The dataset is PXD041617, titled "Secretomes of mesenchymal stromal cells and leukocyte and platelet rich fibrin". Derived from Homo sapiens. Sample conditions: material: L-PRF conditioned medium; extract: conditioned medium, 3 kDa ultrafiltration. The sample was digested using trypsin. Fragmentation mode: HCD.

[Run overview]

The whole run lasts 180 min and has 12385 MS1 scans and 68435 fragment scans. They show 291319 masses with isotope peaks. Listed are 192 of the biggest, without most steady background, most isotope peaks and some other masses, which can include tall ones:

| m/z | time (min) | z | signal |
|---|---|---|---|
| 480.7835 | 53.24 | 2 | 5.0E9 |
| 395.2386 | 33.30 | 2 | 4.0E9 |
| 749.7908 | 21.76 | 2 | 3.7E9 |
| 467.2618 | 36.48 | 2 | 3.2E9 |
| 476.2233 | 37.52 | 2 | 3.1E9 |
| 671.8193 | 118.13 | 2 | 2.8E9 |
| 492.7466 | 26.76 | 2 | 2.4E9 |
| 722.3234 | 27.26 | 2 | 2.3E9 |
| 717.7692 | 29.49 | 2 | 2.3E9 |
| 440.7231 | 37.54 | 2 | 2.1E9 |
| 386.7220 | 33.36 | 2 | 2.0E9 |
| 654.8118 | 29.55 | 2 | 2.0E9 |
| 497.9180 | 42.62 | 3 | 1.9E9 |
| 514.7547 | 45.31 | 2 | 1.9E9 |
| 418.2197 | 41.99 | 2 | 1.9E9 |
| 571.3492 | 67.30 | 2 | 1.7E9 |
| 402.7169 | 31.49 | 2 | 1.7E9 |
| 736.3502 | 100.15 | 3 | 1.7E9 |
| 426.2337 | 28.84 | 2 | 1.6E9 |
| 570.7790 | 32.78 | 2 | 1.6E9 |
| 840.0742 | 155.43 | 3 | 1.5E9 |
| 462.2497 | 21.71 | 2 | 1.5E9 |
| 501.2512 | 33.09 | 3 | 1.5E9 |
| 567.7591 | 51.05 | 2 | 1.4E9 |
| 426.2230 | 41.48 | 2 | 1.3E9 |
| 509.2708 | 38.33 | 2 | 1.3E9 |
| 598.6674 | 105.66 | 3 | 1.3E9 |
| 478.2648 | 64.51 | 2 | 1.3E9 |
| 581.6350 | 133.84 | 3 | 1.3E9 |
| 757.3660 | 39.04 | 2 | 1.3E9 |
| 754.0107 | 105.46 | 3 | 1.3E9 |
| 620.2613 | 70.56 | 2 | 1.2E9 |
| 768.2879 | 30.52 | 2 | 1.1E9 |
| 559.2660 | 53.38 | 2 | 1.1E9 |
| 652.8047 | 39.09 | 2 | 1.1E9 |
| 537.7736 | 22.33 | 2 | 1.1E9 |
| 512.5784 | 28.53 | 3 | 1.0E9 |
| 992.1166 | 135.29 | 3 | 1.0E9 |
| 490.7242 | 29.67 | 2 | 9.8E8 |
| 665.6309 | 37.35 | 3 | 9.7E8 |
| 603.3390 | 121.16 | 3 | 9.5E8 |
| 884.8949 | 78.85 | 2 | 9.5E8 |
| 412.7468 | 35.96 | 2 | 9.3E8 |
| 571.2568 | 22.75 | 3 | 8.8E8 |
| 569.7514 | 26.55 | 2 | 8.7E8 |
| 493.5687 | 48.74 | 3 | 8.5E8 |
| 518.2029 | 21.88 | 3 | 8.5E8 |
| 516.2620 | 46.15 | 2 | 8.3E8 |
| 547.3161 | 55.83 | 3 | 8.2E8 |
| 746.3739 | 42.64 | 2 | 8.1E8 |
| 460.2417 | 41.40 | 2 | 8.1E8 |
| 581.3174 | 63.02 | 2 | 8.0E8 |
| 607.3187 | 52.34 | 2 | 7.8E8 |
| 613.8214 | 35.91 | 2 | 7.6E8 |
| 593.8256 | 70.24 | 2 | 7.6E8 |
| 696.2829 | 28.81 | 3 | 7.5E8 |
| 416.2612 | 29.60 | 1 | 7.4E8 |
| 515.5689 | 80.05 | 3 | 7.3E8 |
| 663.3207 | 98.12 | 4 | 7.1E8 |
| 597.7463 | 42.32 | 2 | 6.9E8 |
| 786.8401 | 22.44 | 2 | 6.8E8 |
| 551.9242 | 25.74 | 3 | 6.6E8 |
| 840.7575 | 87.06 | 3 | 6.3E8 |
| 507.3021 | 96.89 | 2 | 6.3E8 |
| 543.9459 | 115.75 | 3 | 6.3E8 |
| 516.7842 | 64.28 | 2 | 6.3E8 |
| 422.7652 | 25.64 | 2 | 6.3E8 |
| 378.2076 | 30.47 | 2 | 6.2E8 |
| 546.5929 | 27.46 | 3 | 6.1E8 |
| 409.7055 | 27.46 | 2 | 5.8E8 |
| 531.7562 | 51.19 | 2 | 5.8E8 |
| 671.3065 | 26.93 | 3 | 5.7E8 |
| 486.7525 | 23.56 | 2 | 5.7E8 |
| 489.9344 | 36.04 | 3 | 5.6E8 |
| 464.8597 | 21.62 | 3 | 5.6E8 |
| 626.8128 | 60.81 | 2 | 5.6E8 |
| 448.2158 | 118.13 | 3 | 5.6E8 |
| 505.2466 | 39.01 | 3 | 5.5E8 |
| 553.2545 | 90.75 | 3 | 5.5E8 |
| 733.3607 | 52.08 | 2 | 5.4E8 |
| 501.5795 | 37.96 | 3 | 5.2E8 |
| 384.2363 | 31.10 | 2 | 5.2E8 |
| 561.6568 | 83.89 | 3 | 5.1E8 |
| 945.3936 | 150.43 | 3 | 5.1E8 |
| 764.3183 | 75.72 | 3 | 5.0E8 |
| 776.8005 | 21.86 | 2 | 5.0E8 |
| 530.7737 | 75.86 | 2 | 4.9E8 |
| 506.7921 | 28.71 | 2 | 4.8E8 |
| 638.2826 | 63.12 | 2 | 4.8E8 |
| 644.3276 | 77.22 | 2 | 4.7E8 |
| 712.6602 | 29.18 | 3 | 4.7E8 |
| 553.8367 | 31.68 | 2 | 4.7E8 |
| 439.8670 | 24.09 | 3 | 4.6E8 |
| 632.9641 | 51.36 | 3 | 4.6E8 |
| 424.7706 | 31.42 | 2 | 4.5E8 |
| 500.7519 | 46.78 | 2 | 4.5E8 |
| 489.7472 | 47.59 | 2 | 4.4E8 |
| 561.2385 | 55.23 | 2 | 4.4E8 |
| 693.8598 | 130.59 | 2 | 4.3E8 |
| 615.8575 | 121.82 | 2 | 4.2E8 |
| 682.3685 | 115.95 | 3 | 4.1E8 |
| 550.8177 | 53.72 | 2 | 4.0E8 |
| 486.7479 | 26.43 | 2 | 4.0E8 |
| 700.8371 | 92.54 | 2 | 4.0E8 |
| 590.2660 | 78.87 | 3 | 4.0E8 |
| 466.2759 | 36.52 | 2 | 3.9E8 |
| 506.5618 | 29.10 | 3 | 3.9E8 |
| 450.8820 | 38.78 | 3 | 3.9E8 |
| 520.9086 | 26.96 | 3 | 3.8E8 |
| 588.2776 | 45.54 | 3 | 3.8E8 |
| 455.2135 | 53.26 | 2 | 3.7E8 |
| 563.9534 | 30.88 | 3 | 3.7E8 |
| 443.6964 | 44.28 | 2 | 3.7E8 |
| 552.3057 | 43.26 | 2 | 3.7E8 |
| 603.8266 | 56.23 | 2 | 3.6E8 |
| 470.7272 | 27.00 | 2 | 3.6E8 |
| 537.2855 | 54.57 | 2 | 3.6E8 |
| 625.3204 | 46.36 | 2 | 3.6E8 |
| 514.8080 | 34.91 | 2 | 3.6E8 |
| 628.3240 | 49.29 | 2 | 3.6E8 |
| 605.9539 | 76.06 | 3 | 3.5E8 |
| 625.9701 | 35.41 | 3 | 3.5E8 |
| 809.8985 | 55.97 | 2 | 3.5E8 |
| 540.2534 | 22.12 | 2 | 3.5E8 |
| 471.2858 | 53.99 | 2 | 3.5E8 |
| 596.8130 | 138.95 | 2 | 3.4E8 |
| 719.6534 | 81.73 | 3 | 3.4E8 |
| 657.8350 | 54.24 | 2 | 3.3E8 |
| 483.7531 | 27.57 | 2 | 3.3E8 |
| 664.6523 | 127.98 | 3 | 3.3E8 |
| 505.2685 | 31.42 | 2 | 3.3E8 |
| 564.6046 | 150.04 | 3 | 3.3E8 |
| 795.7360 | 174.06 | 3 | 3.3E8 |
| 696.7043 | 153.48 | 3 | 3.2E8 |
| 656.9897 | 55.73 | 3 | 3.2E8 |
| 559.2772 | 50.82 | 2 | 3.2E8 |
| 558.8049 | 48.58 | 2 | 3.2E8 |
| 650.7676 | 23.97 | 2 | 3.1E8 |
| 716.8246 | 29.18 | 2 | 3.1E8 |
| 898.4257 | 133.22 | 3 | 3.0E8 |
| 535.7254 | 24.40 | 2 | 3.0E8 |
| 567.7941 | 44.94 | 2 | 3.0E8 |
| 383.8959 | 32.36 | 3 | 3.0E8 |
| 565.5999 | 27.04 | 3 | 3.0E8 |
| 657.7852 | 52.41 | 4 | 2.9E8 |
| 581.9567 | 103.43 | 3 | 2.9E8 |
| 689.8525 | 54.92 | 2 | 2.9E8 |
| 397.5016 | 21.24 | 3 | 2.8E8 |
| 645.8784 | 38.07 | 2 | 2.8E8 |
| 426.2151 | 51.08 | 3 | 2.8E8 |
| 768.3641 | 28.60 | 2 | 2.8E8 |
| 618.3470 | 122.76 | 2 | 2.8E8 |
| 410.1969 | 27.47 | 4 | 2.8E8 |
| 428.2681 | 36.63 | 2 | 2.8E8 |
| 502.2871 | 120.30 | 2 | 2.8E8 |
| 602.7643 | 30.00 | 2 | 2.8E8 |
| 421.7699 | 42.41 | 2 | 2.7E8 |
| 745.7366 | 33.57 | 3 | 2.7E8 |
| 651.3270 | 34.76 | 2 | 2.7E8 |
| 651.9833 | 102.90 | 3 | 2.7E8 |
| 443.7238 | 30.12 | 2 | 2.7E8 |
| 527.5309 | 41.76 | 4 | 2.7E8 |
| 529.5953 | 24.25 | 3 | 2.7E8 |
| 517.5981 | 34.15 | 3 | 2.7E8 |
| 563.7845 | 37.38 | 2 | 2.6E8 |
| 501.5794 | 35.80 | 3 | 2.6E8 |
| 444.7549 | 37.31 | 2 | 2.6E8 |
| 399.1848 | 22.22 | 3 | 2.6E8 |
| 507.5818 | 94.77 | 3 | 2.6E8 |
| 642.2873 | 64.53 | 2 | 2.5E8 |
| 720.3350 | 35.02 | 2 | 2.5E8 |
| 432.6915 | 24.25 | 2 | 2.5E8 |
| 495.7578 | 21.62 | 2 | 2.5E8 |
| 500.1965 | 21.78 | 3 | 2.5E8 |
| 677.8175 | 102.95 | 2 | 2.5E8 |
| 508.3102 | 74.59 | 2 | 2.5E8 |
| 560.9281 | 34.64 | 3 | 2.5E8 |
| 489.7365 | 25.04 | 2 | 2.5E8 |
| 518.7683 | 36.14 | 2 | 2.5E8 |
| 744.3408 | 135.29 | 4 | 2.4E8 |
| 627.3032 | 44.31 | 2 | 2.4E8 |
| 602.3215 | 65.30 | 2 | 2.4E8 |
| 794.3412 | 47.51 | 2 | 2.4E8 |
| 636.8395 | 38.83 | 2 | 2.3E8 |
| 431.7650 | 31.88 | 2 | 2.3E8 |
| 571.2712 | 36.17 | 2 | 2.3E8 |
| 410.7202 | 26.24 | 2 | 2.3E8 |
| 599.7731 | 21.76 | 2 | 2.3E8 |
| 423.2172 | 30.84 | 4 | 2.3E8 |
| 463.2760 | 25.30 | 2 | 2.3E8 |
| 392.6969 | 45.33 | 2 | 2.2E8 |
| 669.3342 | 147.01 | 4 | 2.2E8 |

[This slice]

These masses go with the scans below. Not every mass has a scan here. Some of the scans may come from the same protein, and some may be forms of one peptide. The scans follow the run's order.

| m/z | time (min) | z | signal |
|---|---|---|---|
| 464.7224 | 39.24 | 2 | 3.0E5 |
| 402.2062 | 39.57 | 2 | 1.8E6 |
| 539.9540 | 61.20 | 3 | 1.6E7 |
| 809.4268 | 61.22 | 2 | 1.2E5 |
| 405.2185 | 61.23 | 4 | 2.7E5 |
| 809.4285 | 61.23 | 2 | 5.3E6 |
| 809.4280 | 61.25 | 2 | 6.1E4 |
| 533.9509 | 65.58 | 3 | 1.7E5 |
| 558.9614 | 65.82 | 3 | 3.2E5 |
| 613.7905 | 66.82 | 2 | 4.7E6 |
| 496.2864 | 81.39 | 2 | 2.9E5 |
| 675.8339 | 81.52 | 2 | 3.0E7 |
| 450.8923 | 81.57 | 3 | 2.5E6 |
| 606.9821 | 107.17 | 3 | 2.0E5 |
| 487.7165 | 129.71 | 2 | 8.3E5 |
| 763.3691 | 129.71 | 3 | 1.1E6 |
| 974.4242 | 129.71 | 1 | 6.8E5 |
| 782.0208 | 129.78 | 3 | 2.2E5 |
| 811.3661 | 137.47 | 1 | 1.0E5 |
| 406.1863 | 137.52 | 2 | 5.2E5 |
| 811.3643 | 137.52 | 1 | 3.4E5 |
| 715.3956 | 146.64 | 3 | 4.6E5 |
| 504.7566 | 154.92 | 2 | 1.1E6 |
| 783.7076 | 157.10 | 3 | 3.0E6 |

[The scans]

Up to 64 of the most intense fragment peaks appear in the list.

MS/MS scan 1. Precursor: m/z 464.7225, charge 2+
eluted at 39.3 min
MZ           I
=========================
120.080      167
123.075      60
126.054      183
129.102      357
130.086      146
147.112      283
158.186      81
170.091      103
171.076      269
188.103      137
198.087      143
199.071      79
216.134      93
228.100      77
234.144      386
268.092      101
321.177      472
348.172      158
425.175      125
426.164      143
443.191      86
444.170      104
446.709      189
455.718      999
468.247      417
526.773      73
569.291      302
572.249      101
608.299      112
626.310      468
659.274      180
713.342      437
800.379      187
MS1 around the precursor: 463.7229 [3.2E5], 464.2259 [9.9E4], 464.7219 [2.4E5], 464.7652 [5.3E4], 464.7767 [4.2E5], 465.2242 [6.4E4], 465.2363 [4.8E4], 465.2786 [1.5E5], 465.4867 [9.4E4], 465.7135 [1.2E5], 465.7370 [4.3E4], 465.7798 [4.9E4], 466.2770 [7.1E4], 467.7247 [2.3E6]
Best match: QSSGTFSSK
Estimated confidence: 99%
Peak annotations: 147.112 is y1+ | 234.144 is y2+ | 321.177 is y3+ | 468.247 is y4+ | 569.291 is y5+ | 626.310 is y6+ | 713.342 is y7+ | 800.379 is y8+ | 129.102 is y1-H2O+ | 130.086 is y1-NH3+ | 216.134 is y2-H2O+ | 608.299 is y6-H2O+ | 348.172 is y7-H2O++ | 198.087 is b2-H2O+ | 199.071 is b2-NH3+ | 443.191 is b5-H2O+ | 444.170 is b5-NH3+ | 188.103 is a2+ | 455.718 is parent-H2O++ | 120.080 is imm(F)

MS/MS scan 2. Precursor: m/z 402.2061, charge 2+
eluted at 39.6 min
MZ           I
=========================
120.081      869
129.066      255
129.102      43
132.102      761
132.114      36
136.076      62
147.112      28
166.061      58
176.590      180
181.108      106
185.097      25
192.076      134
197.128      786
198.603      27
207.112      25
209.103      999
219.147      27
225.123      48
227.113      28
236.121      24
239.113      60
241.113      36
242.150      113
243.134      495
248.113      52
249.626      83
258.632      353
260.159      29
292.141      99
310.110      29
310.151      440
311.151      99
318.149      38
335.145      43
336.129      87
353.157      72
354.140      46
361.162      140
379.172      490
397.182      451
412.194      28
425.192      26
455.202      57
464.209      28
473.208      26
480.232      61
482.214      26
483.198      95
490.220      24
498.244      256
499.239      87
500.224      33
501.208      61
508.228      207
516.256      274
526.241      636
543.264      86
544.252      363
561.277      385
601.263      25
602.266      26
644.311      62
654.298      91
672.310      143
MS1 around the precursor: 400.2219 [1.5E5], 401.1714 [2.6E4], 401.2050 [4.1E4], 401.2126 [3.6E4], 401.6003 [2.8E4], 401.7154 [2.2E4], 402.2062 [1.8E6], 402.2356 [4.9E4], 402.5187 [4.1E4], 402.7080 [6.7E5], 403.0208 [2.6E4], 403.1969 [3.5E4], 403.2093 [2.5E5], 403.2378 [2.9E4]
Best match: AHTSFQI
Estimated confidence: 95%
Peak annotations: 132.102 is y1+ | 260.159 is y2+ | 209.103 is b2+ | 310.151 is b3+ | 397.182 is b4+ | 544.252 is b5+ | 672.310 is b6+ | 242.150 is y2-H2O+ | 243.134 is y2-NH3+ | 292.141 is b3-H2O+ | 379.172 is b4-H2O+ | 526.241 is b5-H2O+ | 654.298 is b6-H2O+ | 181.108 is a2+ | 516.256 is a5+ | 644.311 is a6+ | 239.113 is int HT | 120.081 is imm(F)

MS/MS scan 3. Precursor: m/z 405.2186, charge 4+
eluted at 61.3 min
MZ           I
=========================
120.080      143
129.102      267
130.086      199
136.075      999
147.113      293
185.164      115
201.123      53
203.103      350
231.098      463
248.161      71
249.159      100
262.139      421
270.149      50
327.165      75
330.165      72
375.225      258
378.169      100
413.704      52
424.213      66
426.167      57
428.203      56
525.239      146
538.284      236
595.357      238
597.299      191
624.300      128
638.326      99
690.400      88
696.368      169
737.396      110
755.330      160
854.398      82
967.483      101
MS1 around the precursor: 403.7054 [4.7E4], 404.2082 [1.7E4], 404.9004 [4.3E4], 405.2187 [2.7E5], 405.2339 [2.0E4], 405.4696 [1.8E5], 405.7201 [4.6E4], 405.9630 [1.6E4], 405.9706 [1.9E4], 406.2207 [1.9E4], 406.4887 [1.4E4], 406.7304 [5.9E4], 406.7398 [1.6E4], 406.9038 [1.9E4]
Best match: TEVSSNHVLIYLDK
Estimated confidence: 99%
Peak annotations: 147.113 is y1+ | 262.139 is y2+ | 375.225 is y3+ | 538.284 is y4+ | 231.098 is b2+ | 330.165 is b3+ | 755.330 is b7+ | 378.169 is b7++ | 854.398 is b8+ | 967.483 is b9+ | 129.102 is y1-H2O+ | 130.086 is y1-NH3+ | 203.103 is a2+ | 136.075 is imm(Y)

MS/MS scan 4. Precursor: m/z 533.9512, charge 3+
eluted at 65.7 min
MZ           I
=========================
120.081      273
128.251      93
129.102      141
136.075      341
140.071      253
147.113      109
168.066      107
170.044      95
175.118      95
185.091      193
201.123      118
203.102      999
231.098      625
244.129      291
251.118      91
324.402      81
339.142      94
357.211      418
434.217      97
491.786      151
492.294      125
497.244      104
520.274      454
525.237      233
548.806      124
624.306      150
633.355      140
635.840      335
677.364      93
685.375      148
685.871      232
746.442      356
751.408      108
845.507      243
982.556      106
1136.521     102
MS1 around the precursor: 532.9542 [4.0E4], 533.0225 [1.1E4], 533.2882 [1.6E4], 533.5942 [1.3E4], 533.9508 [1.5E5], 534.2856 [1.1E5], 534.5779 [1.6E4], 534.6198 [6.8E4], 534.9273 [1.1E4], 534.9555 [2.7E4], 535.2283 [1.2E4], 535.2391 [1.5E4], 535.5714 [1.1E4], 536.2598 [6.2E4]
Against scan 3, the neutral mass is about 18.01 Da lighter. Shared peaks include that scan's b2+ and y1+. Shifted by that mass: scan 3's y2+ to 244.129, y3+ to 357.211, y4+ to 520.274.
Best match: TEVSSNHVLIYLD[Dehydrated]K
Estimated confidence: 90%
Peak annotations: 147.113 is y1+ | 244.129 is y2+ | 357.211 is y3+ | 520.274 is y4+ | 633.355 is y5+ | 746.442 is y6+ | 845.507 is y7+ | 982.556 is y8+ | 491.786 is y8++ | 548.806 is y9++ | 635.840 is y11++ | 685.375 is y12++ | 231.098 is b2+ | 129.102 is y1-H2O+ | 203.102 is a2+ | 339.142 is int SNH | 136.075 is imm(Y) | 685.871 is y12++ 13C

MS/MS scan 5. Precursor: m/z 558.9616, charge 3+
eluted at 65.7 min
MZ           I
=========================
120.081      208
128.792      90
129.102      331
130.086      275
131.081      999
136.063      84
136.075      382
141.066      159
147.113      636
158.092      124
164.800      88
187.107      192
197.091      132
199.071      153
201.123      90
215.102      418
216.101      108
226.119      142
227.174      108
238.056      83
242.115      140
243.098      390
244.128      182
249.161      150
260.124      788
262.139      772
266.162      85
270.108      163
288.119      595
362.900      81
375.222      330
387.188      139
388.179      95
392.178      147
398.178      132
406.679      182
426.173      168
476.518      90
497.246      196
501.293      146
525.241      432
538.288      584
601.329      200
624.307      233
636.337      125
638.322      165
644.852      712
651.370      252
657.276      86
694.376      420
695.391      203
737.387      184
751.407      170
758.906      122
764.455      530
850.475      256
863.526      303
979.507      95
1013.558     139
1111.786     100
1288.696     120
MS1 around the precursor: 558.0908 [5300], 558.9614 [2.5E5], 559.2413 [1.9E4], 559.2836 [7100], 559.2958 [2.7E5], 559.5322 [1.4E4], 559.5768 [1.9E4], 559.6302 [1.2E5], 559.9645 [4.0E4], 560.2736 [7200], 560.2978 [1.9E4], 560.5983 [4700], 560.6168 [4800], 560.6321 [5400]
Compared with scan 3, this peptide measures about 57.02 Da heavier. Recurring here: that scan's y1+, y2+, y3+ and y4+. Moved by the same mass, divided by the ion's charge: scan 3's b2+ to 288.119, b3+ to 387.188, b7++ to 406.679.
Best match: [Carbamidomethyl]-TEVSSNHVLIYLDK
Estimated confidence: 80%
Peak annotations: 147.113 is y1+ | 262.139 is y2+ | 375.222 is y3+ | 538.288 is y4+ | 651.370 is y5+ | 764.455 is y6+ | 863.526 is y7+ | 601.329 is y10++ | 1288.696 is y11+ | 644.852 is y11++ | 694.376 is y12++ | 758.906 is y13++ | 288.119 is b2+ | 387.188 is b3+ | 406.679 is b7++ | 129.102 is y1-H2O+ | 130.086 is y1-NH3+ | 244.128 is y2-H2O+ | 636.337 is y11-NH3++ | 270.108 is b2-H2O+ | 657.276 is b6-H2O+ | 131.081 is a1+ | 260.124 is a2+ | 187.107 is int VS | 227.174 is int LI | 426.173 is int SSNH | 136.075 is imm(Y)

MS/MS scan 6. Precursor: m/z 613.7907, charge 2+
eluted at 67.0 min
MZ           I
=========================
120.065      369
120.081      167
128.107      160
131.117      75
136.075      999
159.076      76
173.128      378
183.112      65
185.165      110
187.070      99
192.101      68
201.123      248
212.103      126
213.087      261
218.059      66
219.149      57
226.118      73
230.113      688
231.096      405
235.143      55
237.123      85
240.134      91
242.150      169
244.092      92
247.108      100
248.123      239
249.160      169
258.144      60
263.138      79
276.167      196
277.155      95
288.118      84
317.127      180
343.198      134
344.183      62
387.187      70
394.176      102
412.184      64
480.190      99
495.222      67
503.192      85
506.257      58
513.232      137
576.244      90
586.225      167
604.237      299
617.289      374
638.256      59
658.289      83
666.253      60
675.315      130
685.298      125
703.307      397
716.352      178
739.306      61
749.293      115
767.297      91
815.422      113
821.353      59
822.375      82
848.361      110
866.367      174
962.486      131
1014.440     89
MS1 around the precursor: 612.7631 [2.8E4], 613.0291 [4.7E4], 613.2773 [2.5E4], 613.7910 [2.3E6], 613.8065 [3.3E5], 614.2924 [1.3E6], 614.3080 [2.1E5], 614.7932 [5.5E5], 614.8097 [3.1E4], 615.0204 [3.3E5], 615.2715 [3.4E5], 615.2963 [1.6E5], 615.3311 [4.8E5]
Best match: VTGEGC[Carbamidomethyl]VYLQT
Estimated confidence: 99%
Peak annotations: 120.065 is y1+ | 248.123 is y2+ | 201.123 is b2+ | 258.144 is b3+ | 387.187 is b4+ | 604.237 is b6+ | 703.307 is b7+ | 866.367 is b8+ | 230.113 is y2-H2O+ | 231.096 is y2-NH3+ | 343.198 is y3-H2O+ | 344.183 is y3-NH3+ | 506.257 is y4-H2O+ | 822.375 is y7-H2O+ | 183.112 is b2-H2O+ | 240.134 is b3-H2O+ | 586.225 is b6-H2O+ | 685.298 is b7-H2O+ | 848.361 is b8-H2O+ | 173.128 is a2+ | 576.244 is a6+ | 675.315 is a7+ | 159.076 is int TG | 187.070 is int GE | 218.059 is int GC[Carbamidomethyl] | 235.143 is int VY-CO | 242.150 is int LQ | 244.092 is int GEG | 249.160 is int YL-CO | 263.138 is int VY | 277.155 is int YL | 288.118 is int TGE | 317.127 is int GC[Carbamidomethyl]V | 480.190 is int GC[Carbamidomethyl]VY | 136.075 is imm(Y)

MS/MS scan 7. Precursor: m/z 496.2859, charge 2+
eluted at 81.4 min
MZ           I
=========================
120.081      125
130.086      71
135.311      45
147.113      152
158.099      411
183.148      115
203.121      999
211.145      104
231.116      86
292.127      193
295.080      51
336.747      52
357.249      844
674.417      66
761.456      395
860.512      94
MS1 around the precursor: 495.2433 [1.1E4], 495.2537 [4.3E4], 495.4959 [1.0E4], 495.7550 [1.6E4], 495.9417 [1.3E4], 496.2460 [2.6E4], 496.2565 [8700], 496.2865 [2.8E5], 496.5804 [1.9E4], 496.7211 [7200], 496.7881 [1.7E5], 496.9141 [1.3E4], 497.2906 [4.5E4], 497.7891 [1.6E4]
Best match: MVSGFIPLK
Estimated confidence: 99%
Peak annotations: 147.113 is y1+ | 357.249 is y3+ | 674.417 is y6+ | 761.456 is y7+ | 860.512 is y8+ | 231.116 is b2+ | 130.086 is y1-NH3+ | 203.121 is a2+ | 183.148 is int IP-CO | 211.145 is int IP | 292.127 is int SGF | 120.081 is imm(F)

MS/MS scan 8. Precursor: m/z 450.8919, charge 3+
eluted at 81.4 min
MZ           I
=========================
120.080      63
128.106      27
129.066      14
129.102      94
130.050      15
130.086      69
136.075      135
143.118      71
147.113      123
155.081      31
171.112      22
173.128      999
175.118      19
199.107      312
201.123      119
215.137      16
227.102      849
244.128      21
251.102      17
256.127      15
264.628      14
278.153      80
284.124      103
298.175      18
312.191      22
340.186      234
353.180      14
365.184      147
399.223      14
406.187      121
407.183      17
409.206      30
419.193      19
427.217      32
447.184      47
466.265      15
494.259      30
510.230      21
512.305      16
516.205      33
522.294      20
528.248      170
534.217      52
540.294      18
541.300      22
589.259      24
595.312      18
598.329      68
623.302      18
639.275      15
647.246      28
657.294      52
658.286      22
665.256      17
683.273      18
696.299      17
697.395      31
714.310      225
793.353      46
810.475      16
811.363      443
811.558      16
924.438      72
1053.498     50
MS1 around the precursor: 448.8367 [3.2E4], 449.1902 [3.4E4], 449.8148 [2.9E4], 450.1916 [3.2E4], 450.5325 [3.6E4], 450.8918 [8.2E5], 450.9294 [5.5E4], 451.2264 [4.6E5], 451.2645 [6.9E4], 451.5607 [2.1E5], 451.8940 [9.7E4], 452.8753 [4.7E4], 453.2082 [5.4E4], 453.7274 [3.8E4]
Best match: SLPELPGEYSMK
Estimated confidence: 99%
Peak annotations: 147.113 is y1+ | 278.153 is y2+ | 365.184 is y3+ | 528.248 is y4+ | 264.628 is y4++ | 657.294 is y5+ | 714.310 is y6+ | 811.363 is y7+ | 406.187 is y7++ | 924.438 is y8+ | 1053.498 is y9+ | 201.123 is b2+ | 298.175 is b3+ | 427.217 is b4+ | 540.294 is b5+ | 129.102 is y1-H2O+ | 130.086 is y1-NH3+ | 510.230 is y4-H2O+ | 639.275 is y5-H2O+ | 696.299 is y6-H2O+ | 793.353 is y7-H2O+ | 623.302 is y11-H2O++ | 409.206 is b4-H2O+ | 522.294 is b5-H2O+ | 173.128 is a2+ | 399.223 is a4+ | 512.305 is a5+ | 155.081 is int PG | 199.107 is int PE-CO | 227.102 is int PE | 251.102 is int YS | 284.124 is int PGE | 340.186 is int LPE | 447.184 is int PGEY | 494.259 is int PELPG | 534.217 is int PGEYS | 665.256 is int PGEYSM | 136.075 is imm(Y)

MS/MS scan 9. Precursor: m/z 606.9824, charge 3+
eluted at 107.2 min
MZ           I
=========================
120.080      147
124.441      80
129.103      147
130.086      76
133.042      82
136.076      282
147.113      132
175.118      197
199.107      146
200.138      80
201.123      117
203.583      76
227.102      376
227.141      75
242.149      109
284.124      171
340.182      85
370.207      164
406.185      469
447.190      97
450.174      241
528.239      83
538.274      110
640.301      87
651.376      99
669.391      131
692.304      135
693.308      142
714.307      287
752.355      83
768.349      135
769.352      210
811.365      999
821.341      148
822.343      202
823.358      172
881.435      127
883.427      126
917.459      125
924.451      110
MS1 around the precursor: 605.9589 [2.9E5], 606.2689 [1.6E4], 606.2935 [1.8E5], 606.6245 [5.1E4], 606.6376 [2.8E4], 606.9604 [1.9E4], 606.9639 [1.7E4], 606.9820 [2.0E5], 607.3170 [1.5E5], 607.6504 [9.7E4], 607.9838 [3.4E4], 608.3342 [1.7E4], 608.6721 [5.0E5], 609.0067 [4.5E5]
Relative to scan 8, this peptide measures about 468.27 Da heavier. The peaks in common include that scan's y1+, y4+, y6+, y7+, y7++ and y8+. Shifted by that mass: that scan's b2+ to 669.391 (b6+ here).
Best match: LQQVSLPELPGEYSMK
Estimated confidence: 99%
Peak annotations: 147.113 is y1+ | 528.239 is y4+ | 714.307 is y6+ | 811.365 is y7+ | 406.185 is y7++ | 924.451 is y8+ | 242.149 is b2+ | 370.207 is b3+ | 669.391 is b6+ | 129.103 is y1-H2O+ | 130.086 is y1-NH3+ | 651.376 is b6-H2O+ | 199.107 is int PE-CO | 201.123 is int SL | 227.102 is int PE | 284.124 is int PGE | 447.190 is int PGEY | 136.076 is imm(Y)

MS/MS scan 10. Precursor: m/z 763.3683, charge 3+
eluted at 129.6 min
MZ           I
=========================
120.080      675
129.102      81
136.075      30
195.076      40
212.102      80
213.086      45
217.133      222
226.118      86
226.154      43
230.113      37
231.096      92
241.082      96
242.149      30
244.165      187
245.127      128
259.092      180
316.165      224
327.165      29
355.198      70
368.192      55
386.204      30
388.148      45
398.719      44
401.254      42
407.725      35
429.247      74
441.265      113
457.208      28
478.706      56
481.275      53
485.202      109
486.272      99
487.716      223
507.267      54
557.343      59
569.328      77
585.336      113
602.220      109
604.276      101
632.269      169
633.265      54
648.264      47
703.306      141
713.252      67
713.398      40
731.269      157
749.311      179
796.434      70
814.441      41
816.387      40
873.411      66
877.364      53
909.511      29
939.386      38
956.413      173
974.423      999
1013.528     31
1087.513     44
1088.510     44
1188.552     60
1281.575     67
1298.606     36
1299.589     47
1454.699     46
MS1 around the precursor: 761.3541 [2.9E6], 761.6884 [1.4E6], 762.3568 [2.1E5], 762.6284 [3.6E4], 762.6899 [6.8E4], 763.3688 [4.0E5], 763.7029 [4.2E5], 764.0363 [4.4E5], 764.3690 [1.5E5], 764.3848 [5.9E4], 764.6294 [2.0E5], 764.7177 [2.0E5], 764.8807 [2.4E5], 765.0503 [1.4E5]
Best match: unidentified

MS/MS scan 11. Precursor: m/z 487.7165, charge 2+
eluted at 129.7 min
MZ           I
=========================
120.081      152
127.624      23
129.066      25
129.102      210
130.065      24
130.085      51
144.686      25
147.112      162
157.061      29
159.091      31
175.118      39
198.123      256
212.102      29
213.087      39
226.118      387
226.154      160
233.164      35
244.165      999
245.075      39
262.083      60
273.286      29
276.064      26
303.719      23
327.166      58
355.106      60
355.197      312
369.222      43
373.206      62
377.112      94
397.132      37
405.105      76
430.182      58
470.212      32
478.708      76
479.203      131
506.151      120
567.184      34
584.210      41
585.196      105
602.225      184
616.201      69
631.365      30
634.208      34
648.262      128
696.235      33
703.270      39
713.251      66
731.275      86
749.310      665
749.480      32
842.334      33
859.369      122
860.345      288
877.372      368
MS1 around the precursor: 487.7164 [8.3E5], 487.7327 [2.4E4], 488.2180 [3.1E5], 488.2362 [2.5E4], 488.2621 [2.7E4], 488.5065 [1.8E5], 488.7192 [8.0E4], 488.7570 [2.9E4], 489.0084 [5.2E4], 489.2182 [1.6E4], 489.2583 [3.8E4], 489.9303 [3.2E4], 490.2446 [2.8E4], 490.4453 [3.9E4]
Best match: PQTC[Carbamidomethyl]DEPK
Estimated confidence: 99%
Peak annotations: 147.112 is y1+ | 244.165 is y2+ | 373.206 is y3+ | 648.262 is y5+ | 749.310 is y6+ | 877.372 is y7+ | 226.118 is b2+ | 327.166 is b3+ | 602.225 is b5+ | 129.102 is y1-H2O+ | 130.085 is y1-NH3+ | 226.154 is y2-H2O+ | 355.197 is y3-H2O+ | 859.369 is y7-H2O+ | 860.345 is y7-NH3+ | 430.182 is y7-H2O++ | 584.210 is b5-H2O+ | 585.196 is b5-NH3+ | 713.251 is b6-H2O+ | 198.123 is a2+ | 478.708 is parent-H2O++ | 479.203 is parent-NH3++ | 245.075 is int DE | 262.083 is int TC[Carbamidomethyl] | 276.064 is int C[Carbamidomethyl]D | 377.112 is int TC[Carbamidomethyl]D | 405.105 is int C[Carbamidomethyl]DE | 506.151 is int TC[Carbamidomethyl]DE

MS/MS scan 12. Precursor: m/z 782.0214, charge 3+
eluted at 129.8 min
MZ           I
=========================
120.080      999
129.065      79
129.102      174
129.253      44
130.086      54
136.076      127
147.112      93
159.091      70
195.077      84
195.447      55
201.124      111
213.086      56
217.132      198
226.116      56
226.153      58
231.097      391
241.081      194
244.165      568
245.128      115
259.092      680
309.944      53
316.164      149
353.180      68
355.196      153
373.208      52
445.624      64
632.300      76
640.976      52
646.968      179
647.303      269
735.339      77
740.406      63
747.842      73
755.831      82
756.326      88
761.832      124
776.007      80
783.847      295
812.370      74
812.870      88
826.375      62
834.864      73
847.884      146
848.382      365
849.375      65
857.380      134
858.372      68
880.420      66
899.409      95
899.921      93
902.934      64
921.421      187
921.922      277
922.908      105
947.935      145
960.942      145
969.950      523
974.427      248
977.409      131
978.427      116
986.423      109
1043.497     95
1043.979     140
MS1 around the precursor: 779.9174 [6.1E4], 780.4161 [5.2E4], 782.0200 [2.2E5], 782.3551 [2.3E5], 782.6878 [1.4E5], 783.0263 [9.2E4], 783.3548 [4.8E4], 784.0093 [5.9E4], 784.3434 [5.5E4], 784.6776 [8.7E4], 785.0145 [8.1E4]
Best match: EEFPFALGVQTLPQTC[Carbamidomethyl]DEPK with a calcium ion in place of two protons (+37.947 Da); the site is not settled
Estimated confidence: 40%
Peak annotations: 147.112 is y1+ | 244.165 is y2+ | 373.208 is y3+ | 755.831 is y13++ | 812.370 is y14++ | 847.884 is y15++ | 921.421 is y16++ | 969.950 is y17++ | 646.968 is y17+++ | 1043.497 is y18++ | 259.092 is b2+ | 129.102 is y1-H2O+ | 130.086 is y1-NH3+ | 226.153 is y2-H2O+ | 355.196 is y3-H2O+ | 960.942 is y17-H2O++ | 241.081 is b2-H2O+ | 231.097 is a2+ | 776.007 is parent-H2O+++ | 217.132 is int FP-CO | 245.128 is int FP | 316.164 is int PFA | 120.080 is imm(F) | 647.303 is y17+++ 13C | 812.870 is y14++ 13C | 921.922 is y16++ 13C

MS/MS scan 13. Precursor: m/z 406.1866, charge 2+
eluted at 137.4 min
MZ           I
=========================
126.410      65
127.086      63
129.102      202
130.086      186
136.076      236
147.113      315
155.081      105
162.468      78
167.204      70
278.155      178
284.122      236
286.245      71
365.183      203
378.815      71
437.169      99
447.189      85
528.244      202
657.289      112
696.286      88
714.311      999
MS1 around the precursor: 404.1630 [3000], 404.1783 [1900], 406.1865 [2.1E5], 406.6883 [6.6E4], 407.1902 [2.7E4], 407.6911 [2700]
Compared with scan 8, this peptide measures about 539.30 Da lighter. The peaks in common include scan 8's y1+, y2+, y3+, y4+, y5+ and y6+.
Best match: PGEYSMK
Estimated confidence: 99%
Peak annotations: 147.113 is y1+ | 278.155 is y2+ | 365.183 is y3+ | 528.244 is y4+ | 657.289 is y5+ | 714.311 is y6+ | 155.081 is b2+ | 284.122 is b3+ | 447.189 is b4+ | 129.102 is y1-H2O+ | 130.086 is y1-NH3+ | 127.086 is a2+ | 437.169 is int GEYS | 136.076 is imm(Y)

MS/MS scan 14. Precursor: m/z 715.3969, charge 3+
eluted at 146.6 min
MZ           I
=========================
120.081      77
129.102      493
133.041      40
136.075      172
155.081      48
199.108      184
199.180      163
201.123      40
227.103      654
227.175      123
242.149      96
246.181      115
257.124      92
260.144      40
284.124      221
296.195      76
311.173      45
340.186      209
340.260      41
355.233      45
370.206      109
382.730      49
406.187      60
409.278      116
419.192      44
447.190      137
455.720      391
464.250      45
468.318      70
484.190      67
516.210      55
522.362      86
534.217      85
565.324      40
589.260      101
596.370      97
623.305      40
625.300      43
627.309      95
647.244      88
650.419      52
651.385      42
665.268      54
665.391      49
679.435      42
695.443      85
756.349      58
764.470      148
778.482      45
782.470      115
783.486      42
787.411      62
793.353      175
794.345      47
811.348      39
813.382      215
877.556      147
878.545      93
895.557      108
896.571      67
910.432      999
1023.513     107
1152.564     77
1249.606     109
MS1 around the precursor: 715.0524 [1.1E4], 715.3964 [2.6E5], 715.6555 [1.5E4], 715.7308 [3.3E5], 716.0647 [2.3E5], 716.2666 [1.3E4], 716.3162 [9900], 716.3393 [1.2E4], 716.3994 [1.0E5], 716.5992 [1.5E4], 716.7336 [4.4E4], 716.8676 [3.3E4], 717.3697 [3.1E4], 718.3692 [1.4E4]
Best match: LLLQQVSLPELPGEYSMKV
Estimated confidence: 99%
Peak annotations: 246.181 is y2+ | 464.250 is y4+ | 627.309 is y5+ | 756.349 is y6+ | 813.382 is y7+ | 910.432 is y8+ | 455.720 is y8++ | 1023.513 is y9+ | 1152.564 is y10+ | 1249.606 is y11+ | 625.300 is y11++ | 227.175 is b2+ | 340.260 is b3+ | 468.318 is b4+ | 596.370 is b5+ | 695.443 is b6+ | 782.470 is b7+ | 895.557 is b8+ | 764.470 is b7-H2O+ | 877.556 is b8-H2O+ | 878.545 is b8-NH3+ | 199.180 is a2+ | 155.081 is int PG | 199.108 is int PE-CO | 201.123 is int SL | 227.103 is int PE | 242.149 is int LQ | 257.124 is int QQ | 260.144 is int MK | 284.124 is int PGE | 340.186 is int LPE | 355.233 is int LLQ | 370.206 is int LQQ | 534.217 is int PGEYS | 623.305 is int PELPGE | 136.075 is imm(Y)

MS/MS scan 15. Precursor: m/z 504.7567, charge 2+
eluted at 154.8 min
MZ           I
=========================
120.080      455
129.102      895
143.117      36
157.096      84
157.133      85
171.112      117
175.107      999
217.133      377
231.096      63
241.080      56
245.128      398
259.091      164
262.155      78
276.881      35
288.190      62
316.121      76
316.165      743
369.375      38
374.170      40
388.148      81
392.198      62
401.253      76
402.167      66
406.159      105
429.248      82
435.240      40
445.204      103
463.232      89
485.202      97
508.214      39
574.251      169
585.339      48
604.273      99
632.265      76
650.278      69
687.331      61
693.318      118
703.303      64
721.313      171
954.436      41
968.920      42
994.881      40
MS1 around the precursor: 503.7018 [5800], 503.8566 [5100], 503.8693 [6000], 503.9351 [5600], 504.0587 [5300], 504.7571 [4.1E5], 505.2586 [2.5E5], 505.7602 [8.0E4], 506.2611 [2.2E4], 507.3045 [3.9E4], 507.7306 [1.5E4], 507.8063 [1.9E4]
Best match: EEFPFALGV
Estimated confidence: 99%
Peak annotations: 175.107 is y2+ | 288.190 is y3+ | 259.091 is b2+ | 406.159 is b3+ | 650.278 is b5+ | 721.313 is b6+ | 157.096 is y2-H2O+ | 241.080 is b2-H2O+ | 388.148 is b3-H2O+ | 485.202 is b4-H2O+ | 632.265 is b5-H2O+ | 703.303 is b6-H2O+ | 231.096 is a2+ | 693.318 is a6+ | 316.165 is int PFA | 374.170 is int EFP | 392.198 is int FPF | 429.248 is int PFAL | 463.232 is int FPFA | 120.080 is imm(F)

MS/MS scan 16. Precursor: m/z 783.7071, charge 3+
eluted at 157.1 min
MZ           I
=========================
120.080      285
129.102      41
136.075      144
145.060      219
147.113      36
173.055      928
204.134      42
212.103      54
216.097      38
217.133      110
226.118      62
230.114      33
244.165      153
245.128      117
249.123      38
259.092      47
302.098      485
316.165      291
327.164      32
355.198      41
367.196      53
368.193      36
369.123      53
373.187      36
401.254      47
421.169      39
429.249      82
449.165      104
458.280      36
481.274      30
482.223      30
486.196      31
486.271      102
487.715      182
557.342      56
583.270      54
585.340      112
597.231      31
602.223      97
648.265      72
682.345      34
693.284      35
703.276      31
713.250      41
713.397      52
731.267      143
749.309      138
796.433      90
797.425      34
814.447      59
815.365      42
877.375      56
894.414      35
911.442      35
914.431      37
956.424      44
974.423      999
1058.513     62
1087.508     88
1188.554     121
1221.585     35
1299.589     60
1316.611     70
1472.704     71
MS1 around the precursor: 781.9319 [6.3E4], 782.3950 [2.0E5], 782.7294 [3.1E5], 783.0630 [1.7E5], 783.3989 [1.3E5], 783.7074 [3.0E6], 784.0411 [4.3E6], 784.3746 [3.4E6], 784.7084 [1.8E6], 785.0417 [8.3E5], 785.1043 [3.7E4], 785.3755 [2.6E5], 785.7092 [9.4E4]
Relative to scan 11, this peptide measures about 1374.68 Da heavier. Shared peaks include scan 11's y1+, y2+, y5+, y6+ and y7+.
Best match: [Carbamyl]-EEFPFALGVQTLPQTC[Carbamidomethyl]DEPK
Estimated confidence: 90%
Peak annotations: 147.113 is y1+ | 244.165 is y2+ | 648.265 is y5+ | 749.309 is y6+ | 877.375 is y7+ | 974.423 is y8+ | 487.715 is y8++ | 1087.508 is y9+ | 1188.554 is y10+ | 1316.611 is y11+ | 1472.704 is y13+ | 173.055 is b1+ | 302.098 is b2+ | 449.165 is b3+ | 693.284 is b5+ | 129.102 is y1-H2O+ | 355.198 is y3-H2O+ | 1299.589 is y11-NH3+ | 145.060 is a1+ | 421.169 is a3+ | 212.103 is int QT-H2O | 217.133 is int FP-CO | 226.118 is int PQ | 230.114 is int QT | 245.128 is int FP | 316.165 is int PFA | 327.164 is int PQT | 429.249 is int PFAL | 486.271 is int PFALG | 585.340 is int PFALGV | 602.223 is int PQTC[Carbamidomethyl]D | 731.267 is int PQTC[Carbamidomethyl]DE | 120.080 is imm(F)

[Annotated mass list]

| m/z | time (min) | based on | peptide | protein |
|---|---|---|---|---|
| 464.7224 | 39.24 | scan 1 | QSSGTFSSK | A2M |
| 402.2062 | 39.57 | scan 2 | AHTSFQI | A2M (or a close relative) |
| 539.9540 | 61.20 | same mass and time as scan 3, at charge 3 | TEVSSNHVLIYLDK | A2M |
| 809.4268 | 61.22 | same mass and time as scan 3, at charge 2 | TEVSSNHVLIYLDK | A2M |
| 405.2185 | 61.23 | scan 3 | TEVSSNHVLIYLDK | A2M |
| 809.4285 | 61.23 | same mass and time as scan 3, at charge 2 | TEVSSNHVLIYLDK | A2M |
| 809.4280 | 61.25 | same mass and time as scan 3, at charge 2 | TEVSSNHVLIYLDK | A2M |
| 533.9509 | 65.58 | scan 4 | TEVSSNHVLIYLD[Dehydrated]K | A2M |
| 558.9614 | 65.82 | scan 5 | [Carbamidomethyl]-TEVSSNHVLIYLDK (uncertain) | A2M, if the peptide is right |
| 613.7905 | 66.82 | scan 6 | VTGEGC[Carbamidomethyl]VYLQT | A2M |
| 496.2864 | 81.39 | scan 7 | MVSGFIPLK | A2M (or a close relative) |
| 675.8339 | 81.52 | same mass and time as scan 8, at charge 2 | SLPELPGEYSMK | A2M |
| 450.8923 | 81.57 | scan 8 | SLPELPGEYSMK | A2M |
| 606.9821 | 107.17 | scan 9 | LQQVSLPELPGEYSMK | A2M |
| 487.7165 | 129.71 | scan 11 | PQTC[Carbamidomethyl]DEPK | A2M |
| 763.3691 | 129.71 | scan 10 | not assigned | - |
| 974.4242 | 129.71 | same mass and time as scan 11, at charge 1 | PQTC[Carbamidomethyl]DEPK | A2M |
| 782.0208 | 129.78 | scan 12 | EEFPFALGVQTLPQTC[Carbamidomethyl]DEPK with a calcium ion in place of two protons (+37.947 Da) (unlocalised) (only a guess) | A2M, if the peptide is right |
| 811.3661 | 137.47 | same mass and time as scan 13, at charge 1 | PGEYSMK | A2M |
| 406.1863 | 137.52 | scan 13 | PGEYSMK | A2M |
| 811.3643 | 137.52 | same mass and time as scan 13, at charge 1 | PGEYSMK | A2M |
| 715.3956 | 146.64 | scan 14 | LLLQQVSLPELPGEYSMKV | A2M |
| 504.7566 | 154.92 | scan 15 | EEFPFALGV | A2M |
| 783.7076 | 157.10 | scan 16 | [Carbamyl]-EEFPFALGVQTLPQTC[Carbamidomethyl]DEPK | A2M |

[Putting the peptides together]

- Scans 1, 2, 3, 4, 6, 7, 8, 9, 11, 13, 14, 15 and 16: 12 peptides of Alpha-2-macroglobulin (A2M, P01023). These scans cover residues 1281-1289, 1298-1326, 1337-1363, 1385-1393 and 1408-1421 of its 1474 residues. 2 of the peptides could also come from a close relative. Scans 5 and 12 may belong here too.